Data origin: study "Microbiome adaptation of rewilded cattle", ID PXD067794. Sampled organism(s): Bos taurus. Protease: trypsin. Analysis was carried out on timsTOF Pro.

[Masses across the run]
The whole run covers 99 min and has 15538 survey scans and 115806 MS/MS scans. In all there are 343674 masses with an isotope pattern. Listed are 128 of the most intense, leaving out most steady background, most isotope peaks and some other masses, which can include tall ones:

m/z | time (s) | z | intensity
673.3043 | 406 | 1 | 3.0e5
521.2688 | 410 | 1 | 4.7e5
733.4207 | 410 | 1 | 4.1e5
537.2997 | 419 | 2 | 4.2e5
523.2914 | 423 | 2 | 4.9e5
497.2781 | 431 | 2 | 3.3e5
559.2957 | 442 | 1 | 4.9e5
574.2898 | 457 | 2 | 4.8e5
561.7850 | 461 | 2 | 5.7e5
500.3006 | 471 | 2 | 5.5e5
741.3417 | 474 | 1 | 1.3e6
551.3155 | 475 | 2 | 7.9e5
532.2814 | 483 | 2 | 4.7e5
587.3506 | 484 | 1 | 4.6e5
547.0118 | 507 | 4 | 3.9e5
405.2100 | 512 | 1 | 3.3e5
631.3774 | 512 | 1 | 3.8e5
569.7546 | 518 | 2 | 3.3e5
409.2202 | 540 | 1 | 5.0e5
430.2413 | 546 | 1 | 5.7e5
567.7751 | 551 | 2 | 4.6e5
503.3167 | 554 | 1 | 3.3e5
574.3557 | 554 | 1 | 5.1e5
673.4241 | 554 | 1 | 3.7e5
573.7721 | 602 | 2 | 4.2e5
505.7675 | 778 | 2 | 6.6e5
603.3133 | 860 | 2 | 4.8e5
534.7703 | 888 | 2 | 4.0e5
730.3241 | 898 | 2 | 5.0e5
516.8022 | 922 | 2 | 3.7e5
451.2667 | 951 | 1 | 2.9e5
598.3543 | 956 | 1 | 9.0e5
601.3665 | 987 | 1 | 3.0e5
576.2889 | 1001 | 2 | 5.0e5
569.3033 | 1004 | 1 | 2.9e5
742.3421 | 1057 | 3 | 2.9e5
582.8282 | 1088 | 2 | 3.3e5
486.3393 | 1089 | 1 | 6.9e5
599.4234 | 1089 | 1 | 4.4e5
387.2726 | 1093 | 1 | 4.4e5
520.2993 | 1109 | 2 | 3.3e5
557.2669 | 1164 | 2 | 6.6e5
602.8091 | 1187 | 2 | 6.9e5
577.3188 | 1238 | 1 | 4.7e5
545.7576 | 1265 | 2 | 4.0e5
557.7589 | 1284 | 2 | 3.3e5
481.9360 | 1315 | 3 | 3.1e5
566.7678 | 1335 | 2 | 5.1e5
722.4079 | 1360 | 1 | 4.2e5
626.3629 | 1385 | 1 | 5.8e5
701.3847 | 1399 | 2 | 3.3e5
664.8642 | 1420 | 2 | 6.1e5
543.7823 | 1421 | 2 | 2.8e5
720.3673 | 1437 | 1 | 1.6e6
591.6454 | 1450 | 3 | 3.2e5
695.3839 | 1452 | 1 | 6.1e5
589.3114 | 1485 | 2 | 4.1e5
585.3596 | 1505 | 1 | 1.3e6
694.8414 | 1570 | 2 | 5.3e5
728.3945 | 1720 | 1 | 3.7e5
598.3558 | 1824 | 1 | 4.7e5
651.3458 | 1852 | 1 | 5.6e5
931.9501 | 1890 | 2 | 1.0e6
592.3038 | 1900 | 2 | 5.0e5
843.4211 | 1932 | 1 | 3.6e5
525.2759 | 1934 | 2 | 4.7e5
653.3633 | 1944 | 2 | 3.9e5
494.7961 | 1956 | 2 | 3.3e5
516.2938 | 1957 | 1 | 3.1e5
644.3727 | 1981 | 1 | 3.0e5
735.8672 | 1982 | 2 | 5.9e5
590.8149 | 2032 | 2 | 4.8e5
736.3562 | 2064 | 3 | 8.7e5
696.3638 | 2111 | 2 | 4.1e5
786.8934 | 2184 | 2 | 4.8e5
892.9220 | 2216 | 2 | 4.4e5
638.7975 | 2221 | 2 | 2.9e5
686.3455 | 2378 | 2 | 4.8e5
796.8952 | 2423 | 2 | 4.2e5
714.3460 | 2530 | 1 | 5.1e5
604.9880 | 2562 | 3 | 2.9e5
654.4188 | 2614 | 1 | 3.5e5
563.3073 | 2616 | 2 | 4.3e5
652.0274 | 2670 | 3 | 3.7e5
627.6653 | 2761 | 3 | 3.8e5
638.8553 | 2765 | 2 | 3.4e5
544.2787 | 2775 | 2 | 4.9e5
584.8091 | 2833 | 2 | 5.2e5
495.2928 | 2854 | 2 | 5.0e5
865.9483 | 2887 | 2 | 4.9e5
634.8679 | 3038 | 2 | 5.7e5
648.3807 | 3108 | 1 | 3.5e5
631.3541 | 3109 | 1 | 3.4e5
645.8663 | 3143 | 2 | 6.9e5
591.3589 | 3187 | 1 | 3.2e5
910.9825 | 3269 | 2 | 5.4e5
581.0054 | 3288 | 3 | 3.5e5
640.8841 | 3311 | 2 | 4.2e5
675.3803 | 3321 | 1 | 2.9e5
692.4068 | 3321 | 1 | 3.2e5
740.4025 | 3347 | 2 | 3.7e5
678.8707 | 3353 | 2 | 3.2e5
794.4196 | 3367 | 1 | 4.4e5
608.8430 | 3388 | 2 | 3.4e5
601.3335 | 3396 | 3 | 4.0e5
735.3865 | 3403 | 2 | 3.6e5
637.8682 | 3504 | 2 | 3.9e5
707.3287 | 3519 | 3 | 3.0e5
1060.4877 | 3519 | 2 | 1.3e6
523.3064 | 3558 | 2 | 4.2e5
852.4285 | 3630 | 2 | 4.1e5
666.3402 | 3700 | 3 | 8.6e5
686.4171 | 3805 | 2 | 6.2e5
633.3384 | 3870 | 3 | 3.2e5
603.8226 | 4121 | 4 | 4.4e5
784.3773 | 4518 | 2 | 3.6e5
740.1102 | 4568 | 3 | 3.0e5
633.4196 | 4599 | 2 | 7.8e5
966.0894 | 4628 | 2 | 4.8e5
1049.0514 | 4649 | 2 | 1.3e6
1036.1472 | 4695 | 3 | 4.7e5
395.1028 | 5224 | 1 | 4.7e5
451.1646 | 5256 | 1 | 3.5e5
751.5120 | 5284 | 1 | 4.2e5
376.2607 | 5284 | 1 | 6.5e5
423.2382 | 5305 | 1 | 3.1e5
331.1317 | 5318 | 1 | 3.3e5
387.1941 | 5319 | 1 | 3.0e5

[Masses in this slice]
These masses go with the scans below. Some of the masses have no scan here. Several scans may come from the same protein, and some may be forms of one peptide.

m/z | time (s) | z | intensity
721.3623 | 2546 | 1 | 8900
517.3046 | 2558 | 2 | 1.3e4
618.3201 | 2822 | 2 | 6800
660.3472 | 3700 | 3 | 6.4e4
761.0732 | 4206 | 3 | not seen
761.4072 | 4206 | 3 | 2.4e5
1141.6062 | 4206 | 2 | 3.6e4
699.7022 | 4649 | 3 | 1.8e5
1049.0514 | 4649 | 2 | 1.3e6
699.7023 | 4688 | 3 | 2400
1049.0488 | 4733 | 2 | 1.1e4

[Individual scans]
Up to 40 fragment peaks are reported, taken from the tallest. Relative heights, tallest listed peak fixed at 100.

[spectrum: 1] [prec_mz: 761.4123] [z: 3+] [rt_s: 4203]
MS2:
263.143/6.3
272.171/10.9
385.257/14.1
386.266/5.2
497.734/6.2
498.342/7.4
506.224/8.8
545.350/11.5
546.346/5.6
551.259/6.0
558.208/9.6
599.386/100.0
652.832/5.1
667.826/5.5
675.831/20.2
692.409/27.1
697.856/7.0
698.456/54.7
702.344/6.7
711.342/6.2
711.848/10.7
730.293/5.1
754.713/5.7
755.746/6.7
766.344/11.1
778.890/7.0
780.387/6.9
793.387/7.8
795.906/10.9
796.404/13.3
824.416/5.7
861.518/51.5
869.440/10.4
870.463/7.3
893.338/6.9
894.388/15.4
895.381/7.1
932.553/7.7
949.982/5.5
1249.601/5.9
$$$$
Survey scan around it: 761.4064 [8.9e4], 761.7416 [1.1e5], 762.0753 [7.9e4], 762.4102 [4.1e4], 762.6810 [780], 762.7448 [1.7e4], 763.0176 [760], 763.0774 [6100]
Suggested sequence: GKVFIFPEQ[Deamidated]SDTAYVTLIPR, high
Protein: Mucosal pentraxin (MPTX, Q3T166)
Fragment matches: y2 272.171, y3 385.257, y4 498.342, b5 545.350, internal PEQ[Deamidated]SD 558.208, y5 599.386, b12^2 675.831, b6 692.409, y6 698.456, b13-18^2 702.344, b13^2 711.342, b13^2 M+1 711.848, p-17^3 755.746, y14^2 795.906, y14^2 M+1 796.404, y7 861.518, y15^2 869.440, y8 932.553, b11 1249.601

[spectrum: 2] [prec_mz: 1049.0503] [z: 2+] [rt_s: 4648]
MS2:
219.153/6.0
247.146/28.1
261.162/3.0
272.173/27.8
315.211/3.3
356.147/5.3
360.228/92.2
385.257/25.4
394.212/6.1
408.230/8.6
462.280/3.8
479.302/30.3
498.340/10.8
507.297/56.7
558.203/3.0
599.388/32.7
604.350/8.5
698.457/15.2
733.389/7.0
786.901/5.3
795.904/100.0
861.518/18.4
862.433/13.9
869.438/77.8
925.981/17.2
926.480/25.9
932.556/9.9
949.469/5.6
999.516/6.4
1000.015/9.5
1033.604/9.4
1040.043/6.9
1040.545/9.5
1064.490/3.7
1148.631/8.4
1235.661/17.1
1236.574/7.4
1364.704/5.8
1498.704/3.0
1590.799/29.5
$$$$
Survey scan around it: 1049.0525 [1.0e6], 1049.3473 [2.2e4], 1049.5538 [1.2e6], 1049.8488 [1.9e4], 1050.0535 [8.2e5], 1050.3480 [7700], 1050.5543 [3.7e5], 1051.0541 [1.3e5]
Relative to scan 1, the neutral mass is about 185.13 Da lighter. Recurring here: that scan's y3, y4, y5, y6, y7, y8, y14^2 and y15^2. Moved by the same mass: scan 1's b5 to 360.228 (b3 here), b11 to 1064.490 (b9 here).
Suggested sequence: VFIFPEQ[Deamidated]SDTAYVTLIPR, very high
Protein: Mucosal pentraxin (MPTX, Q3T166)
Fragment matches: b2 247.146, internal FI 261.162, y2 272.173, internal PEQ[Deamidated] 356.147, b3 360.228, y3 385.257, internal FIF 408.230, a4 479.302, y4 498.340, b4 507.297, internal PEQ[Deamidated]SD 558.203, y5 599.388, b5 604.350, y6 698.457, b6 733.389, y14-18^2 786.901, y14^2 795.904, y7 861.518, b7 862.433, y15^2 869.438, y16^2 925.981, y16^2 M+1 926.480, y8 932.556, b8 949.469, y17^2 999.516, y17^2 M+1 1000.015, y9 1033.604, p-18^2 1040.043, p-18^2 M+1 1040.545, b9 1064.490, y10 1148.631, y11 1235.661, b11 1236.574, y12 1364.704, b13 1498.704, y14 1590.799

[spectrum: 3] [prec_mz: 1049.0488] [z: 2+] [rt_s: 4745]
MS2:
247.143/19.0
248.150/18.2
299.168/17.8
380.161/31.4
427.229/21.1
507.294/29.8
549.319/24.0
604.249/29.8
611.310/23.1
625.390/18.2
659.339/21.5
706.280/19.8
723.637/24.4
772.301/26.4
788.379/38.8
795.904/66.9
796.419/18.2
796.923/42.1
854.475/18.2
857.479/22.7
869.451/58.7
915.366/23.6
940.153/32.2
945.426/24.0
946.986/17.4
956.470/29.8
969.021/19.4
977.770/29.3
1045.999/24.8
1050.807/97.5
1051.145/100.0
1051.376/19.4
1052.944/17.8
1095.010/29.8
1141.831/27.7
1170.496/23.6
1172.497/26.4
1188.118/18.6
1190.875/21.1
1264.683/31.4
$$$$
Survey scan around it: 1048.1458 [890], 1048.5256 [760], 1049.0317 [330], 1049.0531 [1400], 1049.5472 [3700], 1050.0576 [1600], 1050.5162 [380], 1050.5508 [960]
Suggested sequence: unassigned

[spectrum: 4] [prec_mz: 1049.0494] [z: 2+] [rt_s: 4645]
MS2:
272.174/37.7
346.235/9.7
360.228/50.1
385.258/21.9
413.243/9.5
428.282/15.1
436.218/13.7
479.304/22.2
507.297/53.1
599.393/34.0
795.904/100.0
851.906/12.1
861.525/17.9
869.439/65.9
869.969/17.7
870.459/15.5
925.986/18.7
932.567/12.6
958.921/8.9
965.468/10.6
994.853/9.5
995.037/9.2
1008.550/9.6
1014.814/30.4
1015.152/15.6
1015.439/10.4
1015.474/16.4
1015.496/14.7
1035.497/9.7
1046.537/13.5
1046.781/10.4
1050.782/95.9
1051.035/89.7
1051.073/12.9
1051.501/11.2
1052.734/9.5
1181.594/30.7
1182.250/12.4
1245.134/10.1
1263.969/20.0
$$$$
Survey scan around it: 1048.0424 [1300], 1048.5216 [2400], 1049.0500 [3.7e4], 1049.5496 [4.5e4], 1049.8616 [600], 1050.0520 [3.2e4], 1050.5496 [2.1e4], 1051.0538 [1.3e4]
Same precursor as scan 2 and at about the same time. Shared peaks include that scan's y2, y3, y5, y7, y8, y14^2, y15^2 and y16^2.
Suggested sequence: VFIFPEQ[Deamidated]SDTAYVTLIPR, moderate
Protein: Mucosal pentraxin (MPTX, Q3T166), if the peptide is right
Fragment matches: y2 272.174, b3 360.228, y3 385.258, a4 479.304, b4 507.297, y5 599.393, y14^2 795.904, y7 861.525, y15^2 869.439, y16^2 925.986, y8 932.567

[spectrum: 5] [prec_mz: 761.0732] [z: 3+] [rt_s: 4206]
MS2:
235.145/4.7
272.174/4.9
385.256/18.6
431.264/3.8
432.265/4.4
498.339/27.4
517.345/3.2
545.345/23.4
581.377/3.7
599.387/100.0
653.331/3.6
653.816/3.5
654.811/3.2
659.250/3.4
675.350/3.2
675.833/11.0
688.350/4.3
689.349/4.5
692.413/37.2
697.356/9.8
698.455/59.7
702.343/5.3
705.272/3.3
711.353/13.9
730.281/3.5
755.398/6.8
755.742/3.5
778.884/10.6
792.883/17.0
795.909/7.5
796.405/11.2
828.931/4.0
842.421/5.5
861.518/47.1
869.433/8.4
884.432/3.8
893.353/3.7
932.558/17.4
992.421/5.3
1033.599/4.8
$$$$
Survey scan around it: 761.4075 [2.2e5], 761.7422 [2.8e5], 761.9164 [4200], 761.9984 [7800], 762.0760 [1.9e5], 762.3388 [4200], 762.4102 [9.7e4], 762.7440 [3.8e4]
Against scan 1, this peptide measures about 1.02 Da lighter. The peaks in common include scan 1's b6, y2, y3, y4, y5, y6, y7 and y8.
Suggested sequence: GKVFIFPEQSDTAYVTLIPR, high
Protein: Mucosal pentraxin (MPTX, Q3T166)
Fragment matches: y2 272.174, y3 385.256, y7^2 431.264, b4 432.265, y4 498.339, b5 545.345, y5-18 581.377, y5 599.387, b6 692.413, y6 698.455, b13-17^2 702.343, p-17^3 755.398, y7 861.518, y8 932.558, y9 1033.599

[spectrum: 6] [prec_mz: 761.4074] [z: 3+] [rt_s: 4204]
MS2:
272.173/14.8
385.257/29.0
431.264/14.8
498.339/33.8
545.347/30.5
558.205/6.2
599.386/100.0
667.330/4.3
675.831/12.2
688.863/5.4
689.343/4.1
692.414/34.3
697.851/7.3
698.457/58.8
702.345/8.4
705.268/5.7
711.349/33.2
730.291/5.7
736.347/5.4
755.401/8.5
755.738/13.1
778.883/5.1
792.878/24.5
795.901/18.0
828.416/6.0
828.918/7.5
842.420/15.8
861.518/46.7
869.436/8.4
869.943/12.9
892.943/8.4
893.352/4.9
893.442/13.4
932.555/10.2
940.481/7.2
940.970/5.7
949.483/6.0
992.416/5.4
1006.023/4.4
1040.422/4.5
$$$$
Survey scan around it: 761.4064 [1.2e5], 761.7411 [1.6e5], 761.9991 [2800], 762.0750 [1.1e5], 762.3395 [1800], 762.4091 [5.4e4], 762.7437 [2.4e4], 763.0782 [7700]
The same precursor as scan 1 and at about the same time. Shared peaks include that scan's y3, y4, y5, y6, y7, y8, y14^2 and y15^2.
Suggested sequence: GKVFIFPEQ[Deamidated]SDTAYVTLIPR, high
Protein: Mucosal pentraxin (MPTX, Q3T166)
Fragment matches: y2 272.173, y3 385.257, y7^2 431.264, y4 498.339, b5 545.347, internal PEQ[Deamidated]SD 558.205, y5 599.386, b12^2 675.831, b6 692.414, y6 698.457, b13-18^2 702.345, b13^2 711.349, p-18^3 755.401, p-17^3 755.738, b14^2 792.878, y14^2 795.901, b15^2 842.420, y7 861.518, y15^2 869.436, y15^2 M+1 869.943, b16^2 892.943, b16^2 M+1 893.442, y8 932.555, b17-18^2 940.481, b17-17^2 940.970, b17^2 949.483, b18^2 1006.023

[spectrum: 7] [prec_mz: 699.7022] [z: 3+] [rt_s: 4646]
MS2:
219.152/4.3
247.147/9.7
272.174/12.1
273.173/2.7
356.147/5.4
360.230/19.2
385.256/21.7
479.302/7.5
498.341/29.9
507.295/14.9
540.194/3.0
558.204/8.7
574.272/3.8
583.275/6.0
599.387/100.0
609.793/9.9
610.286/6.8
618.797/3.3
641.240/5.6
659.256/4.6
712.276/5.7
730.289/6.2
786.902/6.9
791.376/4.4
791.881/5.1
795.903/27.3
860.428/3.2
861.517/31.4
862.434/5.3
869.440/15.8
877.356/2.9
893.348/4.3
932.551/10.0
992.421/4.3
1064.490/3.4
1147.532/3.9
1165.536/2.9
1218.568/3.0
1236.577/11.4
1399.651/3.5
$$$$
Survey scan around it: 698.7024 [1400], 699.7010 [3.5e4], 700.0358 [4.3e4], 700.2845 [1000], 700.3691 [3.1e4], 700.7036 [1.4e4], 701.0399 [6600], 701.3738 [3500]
Same neutral mass as scan 2, at another charge and at about the same time. Recurring here: that scan's y2, y3, y4, y5, y7, y8, y14^2 and y15^2.
Suggested sequence: VFIFPEQ[Deamidated]SDTAYVTLIPR, high
Protein: Mucosal pentraxin (MPTX, Q3T166)
Fragment matches: a2 219.152, b2 247.147, y2 272.174, internal PEQ[Deamidated] 356.147, b3 360.230, y3 385.256, a4 479.302, y4 498.341, b4 507.295, internal PEQ[Deamidated]SD 558.204, y5 599.387, internal PEQ[Deamidated]SDT 659.256, y14-18^2 786.902, y14^2 795.903, y15-18^2 860.428, y7 861.517, b7 862.434, y15^2 869.440, y8 932.551, b9 1064.490, b10-18 1147.532, b10 1165.536, b11-18 1218.568, b11 1236.577, b12 1399.651

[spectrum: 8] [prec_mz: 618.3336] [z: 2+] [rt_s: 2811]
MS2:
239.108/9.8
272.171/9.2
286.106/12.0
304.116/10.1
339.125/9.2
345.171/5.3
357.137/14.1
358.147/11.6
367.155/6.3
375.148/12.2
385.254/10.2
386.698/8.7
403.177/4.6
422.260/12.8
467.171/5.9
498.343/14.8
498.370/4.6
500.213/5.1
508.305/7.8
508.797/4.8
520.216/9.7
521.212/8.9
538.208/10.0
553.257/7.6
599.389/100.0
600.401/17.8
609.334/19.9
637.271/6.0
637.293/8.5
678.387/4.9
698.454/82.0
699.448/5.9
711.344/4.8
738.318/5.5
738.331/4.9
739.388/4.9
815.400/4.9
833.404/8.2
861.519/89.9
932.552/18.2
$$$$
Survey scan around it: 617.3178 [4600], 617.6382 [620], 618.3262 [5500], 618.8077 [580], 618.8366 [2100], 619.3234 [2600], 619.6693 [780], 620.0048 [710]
Compared with scan 5, this peptide measures about 1045.55 Da lighter. The peaks in common include scan 5's y2, y3, y4, y5, y6, y7 and y8.
Suggested sequence: SDTAYVTLIPR, very high
Protein: Mucosal pentraxin (MPTX, Q3T166)
Fragment matches: y2 272.171, b3-18 286.106, b3 304.116, b4-18 357.137, b4 375.148, y3 385.254, y7-18^2 422.260, y4 498.343, y9-18^2 508.305, y9-17^2 508.797, b5 538.208, y5 599.389, p-18^2 609.334, b6 637.293, y6 698.454, b7 738.331, b8-18 833.404, y7 861.519, y8 932.552

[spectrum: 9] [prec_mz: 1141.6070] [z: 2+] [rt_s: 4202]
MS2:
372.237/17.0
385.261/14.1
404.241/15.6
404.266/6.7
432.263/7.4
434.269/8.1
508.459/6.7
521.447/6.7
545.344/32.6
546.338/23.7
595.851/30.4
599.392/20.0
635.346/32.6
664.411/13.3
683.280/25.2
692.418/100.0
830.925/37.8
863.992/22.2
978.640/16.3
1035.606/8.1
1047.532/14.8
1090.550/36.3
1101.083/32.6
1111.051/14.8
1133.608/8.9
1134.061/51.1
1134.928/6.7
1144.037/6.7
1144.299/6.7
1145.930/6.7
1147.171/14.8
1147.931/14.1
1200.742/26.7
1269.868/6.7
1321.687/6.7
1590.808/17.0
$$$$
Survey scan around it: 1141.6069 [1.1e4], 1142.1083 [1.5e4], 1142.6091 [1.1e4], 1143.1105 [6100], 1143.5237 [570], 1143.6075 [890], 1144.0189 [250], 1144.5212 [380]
The same neutral mass as scan 6, in a different charge state and at about the same time. The peaks in common include scan 6's b5, b6, y3 and y5.
Suggested sequence: GKVFIFPEQ[Deamidated]SDTAYVTLIPR, low; or GKVFIFPEQSDTAYVTLIPR as its M+1 isotope, very low
Protein: Mucosal pentraxin (MPTX, Q3T166), if the peptide is right
Fragment matches (best match): y3 385.261, a4 404.266, b4 432.263, b5 545.344, y5 599.392, b6 692.418, y14 1590.808

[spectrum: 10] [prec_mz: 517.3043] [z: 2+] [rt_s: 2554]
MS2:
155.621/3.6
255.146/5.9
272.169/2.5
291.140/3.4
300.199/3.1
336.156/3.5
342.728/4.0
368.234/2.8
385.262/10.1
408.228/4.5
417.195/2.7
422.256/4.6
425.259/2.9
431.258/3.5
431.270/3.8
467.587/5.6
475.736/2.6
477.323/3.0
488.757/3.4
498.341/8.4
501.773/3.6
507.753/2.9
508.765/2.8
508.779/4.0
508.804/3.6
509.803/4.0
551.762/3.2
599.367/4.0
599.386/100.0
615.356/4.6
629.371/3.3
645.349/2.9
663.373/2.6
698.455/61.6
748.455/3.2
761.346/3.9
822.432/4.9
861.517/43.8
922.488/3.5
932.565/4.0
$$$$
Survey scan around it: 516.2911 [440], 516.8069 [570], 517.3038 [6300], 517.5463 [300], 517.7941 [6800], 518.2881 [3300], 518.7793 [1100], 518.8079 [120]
Against scan 8, the neutral mass is about 202.06 Da lighter. The peaks in common include scan 8's y2, y3, y4, y5, y6, y7 and y8. Shifted by that mass: scan 8's b5 to 336.156 (b3 here).
Suggested sequence: TAYVTLIPR, very high
Protein: Mucosal pentraxin (MPTX, Q3T166)
Fragment matches: y2-17 255.146, y2 272.169, y5^2 300.199, b3 336.156, y3-17 368.234, y3 385.262, y7-18^2 422.256, y7^2 431.258, y4 498.341, y5 599.386, y6 698.455, y7 861.517, y8 932.565

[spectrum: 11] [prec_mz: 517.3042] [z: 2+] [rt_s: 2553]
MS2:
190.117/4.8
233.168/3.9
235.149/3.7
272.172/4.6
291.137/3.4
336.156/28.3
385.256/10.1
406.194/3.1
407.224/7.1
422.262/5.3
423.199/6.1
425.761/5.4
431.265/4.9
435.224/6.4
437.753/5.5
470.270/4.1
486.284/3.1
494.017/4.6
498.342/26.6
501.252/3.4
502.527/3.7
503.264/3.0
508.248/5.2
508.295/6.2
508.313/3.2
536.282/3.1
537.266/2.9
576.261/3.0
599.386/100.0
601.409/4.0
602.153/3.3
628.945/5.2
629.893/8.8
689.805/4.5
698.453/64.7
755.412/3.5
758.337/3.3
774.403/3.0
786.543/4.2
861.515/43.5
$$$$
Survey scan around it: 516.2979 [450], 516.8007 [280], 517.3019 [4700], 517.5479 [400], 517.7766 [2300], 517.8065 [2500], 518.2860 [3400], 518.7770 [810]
The same precursor as scan 10 and at about the same time. Recurring here: that scan's b3, y2, y3, y4, y5, y6, y7 and y7^2.
Suggested sequence: TAYVTLIPR, very high
Protein: Mucosal pentraxin (MPTX, Q3T166)
Fragment matches: y2 272.172, b3 336.156, y3 385.256, y7-18^2 422.262, y7^2 431.265, b4 435.224, y4 498.342, p-18^2 508.295, b5 536.282, y5 599.386, y6 698.453, y7 861.515

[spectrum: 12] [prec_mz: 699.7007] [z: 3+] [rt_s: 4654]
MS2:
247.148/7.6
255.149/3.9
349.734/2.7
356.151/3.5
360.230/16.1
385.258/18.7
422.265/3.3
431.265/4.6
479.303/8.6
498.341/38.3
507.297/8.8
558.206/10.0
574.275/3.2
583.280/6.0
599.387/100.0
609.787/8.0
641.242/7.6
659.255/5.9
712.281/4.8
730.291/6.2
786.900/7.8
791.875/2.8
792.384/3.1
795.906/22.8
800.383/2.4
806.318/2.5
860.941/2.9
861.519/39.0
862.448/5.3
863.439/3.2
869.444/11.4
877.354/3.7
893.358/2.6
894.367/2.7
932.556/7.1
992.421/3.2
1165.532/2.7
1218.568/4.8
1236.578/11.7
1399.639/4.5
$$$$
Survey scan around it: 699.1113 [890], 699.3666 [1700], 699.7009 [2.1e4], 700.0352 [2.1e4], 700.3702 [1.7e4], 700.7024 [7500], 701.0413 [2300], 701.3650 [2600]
The same precursor as scan 7 and at about the same time. Recurring here: scan 7's b12, y3, y4, y5, y7, y8, y14^2 and y15^2.
Suggested sequence: VFIFPEQ[Deamidated]SDTAYVTLIPR, high
Protein: Mucosal pentraxin (MPTX, Q3T166)
Fragment matches: b2 247.148, y2-17 255.149, y6^2 349.734, b3 360.230, y3 385.258, y7-18^2 422.265, y7^2 431.265, a4 479.303, y4 498.341, b4 507.297, internal PEQ[Deamidated]SD 558.206, y5 599.387, internal PEQ[Deamidated]SDT 659.255, y14-18^2 786.900, y14^2 795.906, y15-17^2 860.941, y7 861.519, b7 862.448, y15^2 869.444, y8 932.556, b10 1165.532, b11-18 1218.568, b11 1236.578, b12 1399.639

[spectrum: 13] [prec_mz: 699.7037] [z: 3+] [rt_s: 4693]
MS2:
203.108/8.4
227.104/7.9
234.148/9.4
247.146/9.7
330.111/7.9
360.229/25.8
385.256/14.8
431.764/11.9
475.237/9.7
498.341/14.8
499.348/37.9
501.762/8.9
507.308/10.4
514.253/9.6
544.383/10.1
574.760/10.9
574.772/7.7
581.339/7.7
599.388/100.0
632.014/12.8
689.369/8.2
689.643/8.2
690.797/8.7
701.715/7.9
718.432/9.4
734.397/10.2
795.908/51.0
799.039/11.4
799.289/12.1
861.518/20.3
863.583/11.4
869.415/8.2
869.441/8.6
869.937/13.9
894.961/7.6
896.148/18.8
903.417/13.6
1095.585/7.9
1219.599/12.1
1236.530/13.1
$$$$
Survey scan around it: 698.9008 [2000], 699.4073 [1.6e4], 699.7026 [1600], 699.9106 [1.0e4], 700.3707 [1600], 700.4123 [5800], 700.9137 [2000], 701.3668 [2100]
Same neutral mass as scan 2, at another charge. Recurring here: that scan's b2, b3, y3, y4, y5, y7, y14^2 and y15^2.
Suggested sequence: VFIFPEQ[Deamidated]SDTAYVTLIPR, high
Protein: Mucosal pentraxin (MPTX, Q3T166)
Fragment matches: internal PE 227.104, b2 247.146, b3 360.229, y3 385.256, y4 498.341, y5 599.388, y14^2 795.908, y7 861.518, y15^2 869.441, y15^2 M+1 869.937

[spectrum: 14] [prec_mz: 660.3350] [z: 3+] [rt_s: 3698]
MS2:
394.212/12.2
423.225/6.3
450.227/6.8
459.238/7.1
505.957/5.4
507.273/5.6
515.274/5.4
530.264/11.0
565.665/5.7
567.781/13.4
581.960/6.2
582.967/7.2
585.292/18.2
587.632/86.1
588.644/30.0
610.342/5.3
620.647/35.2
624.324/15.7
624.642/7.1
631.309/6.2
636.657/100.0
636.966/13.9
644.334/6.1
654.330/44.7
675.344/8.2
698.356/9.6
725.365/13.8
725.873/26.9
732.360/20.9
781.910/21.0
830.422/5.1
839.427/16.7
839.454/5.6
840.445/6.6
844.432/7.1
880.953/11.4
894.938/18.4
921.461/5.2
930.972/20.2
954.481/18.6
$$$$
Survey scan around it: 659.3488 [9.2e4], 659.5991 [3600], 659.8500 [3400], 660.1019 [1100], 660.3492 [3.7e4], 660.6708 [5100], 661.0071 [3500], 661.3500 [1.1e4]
Suggested sequence: AFT[Dehydrated]DLTRPYSLFSYSTK, low; or AFTD[Dehydrated]LTRPYSLFSYSTK, very low
Protein: Mucosal pentraxin (MPTX, Q3T166)
Fragment matches (best match): b7^2 394.212, y7^2 423.225, b5 530.264, b10^2 567.781, y5 585.292, y15^3 587.632, b11^2 624.324, b6 631.309, y16^3 636.657, p-18^3 654.330, y12^2 725.365, y6 732.360, y13^2 781.910, y14-18^2 830.422, y14^2 839.427, y15^2 880.953, y16^2 954.481

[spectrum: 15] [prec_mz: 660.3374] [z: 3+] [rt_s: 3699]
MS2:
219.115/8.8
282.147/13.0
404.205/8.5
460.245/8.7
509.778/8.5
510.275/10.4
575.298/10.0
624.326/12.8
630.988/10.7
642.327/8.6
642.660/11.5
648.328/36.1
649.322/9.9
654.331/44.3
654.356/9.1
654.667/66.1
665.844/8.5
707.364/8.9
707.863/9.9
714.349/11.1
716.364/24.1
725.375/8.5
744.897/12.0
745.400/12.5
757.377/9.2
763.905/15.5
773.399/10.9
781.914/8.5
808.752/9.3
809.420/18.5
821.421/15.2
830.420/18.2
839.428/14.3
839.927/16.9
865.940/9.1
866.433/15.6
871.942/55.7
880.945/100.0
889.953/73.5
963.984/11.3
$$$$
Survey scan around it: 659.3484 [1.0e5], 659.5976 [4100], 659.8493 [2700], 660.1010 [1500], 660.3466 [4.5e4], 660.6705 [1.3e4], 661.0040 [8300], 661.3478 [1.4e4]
Suggested sequence: not identified

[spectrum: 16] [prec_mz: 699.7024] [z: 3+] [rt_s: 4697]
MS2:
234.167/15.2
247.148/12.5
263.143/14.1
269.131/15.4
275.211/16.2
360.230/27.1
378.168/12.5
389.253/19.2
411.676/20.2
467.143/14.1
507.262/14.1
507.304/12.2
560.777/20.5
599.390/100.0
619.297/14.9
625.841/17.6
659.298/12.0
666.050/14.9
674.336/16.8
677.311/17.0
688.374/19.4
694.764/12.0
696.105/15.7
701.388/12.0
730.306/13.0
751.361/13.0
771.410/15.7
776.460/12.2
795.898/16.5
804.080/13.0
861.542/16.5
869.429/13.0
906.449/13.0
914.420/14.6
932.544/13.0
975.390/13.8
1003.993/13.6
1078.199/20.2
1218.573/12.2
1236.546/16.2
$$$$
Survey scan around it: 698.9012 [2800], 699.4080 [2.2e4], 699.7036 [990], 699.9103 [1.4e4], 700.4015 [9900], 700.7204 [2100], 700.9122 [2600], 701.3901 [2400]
Suggested sequence: unassigned

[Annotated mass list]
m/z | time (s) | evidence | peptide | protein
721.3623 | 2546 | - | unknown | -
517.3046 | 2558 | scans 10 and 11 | TAYVTLIPR | MPTX
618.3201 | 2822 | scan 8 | SDTAYVTLIPR | MPTX
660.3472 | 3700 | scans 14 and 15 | AFT[Dehydrated]DLTRPYSLFSYSTK (site uncertain) | MPTX
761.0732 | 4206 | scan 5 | GKVFIFPEQSDTAYVTLIPR | MPTX
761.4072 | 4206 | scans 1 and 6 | GKVFIFPEQ[Deamidated]SDTAYVTLIPR | MPTX
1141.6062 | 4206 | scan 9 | GKVFIFPEQ[Deamidated]SDTAYVTLIPR (uncertain) | MPTX, if the peptide is right
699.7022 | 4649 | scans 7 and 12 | VFIFPEQ[Deamidated]SDTAYVTLIPR | MPTX
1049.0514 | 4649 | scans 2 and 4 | VFIFPEQ[Deamidated]SDTAYVTLIPR | MPTX
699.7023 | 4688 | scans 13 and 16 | VFIFPEQ[Deamidated]SDTAYVTLIPR | MPTX
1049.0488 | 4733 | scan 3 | unknown | -

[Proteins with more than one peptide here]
- Scans 1, 2, 5, 6, 7, 8, 10, 11, 12, 13 and 14: 5 peptides of Mucosal pentraxin (MPTX, Q3T166). These scans cover residues 25-44 and 58-74 of its 217 residues. Scans 4 and 9 may belong here too.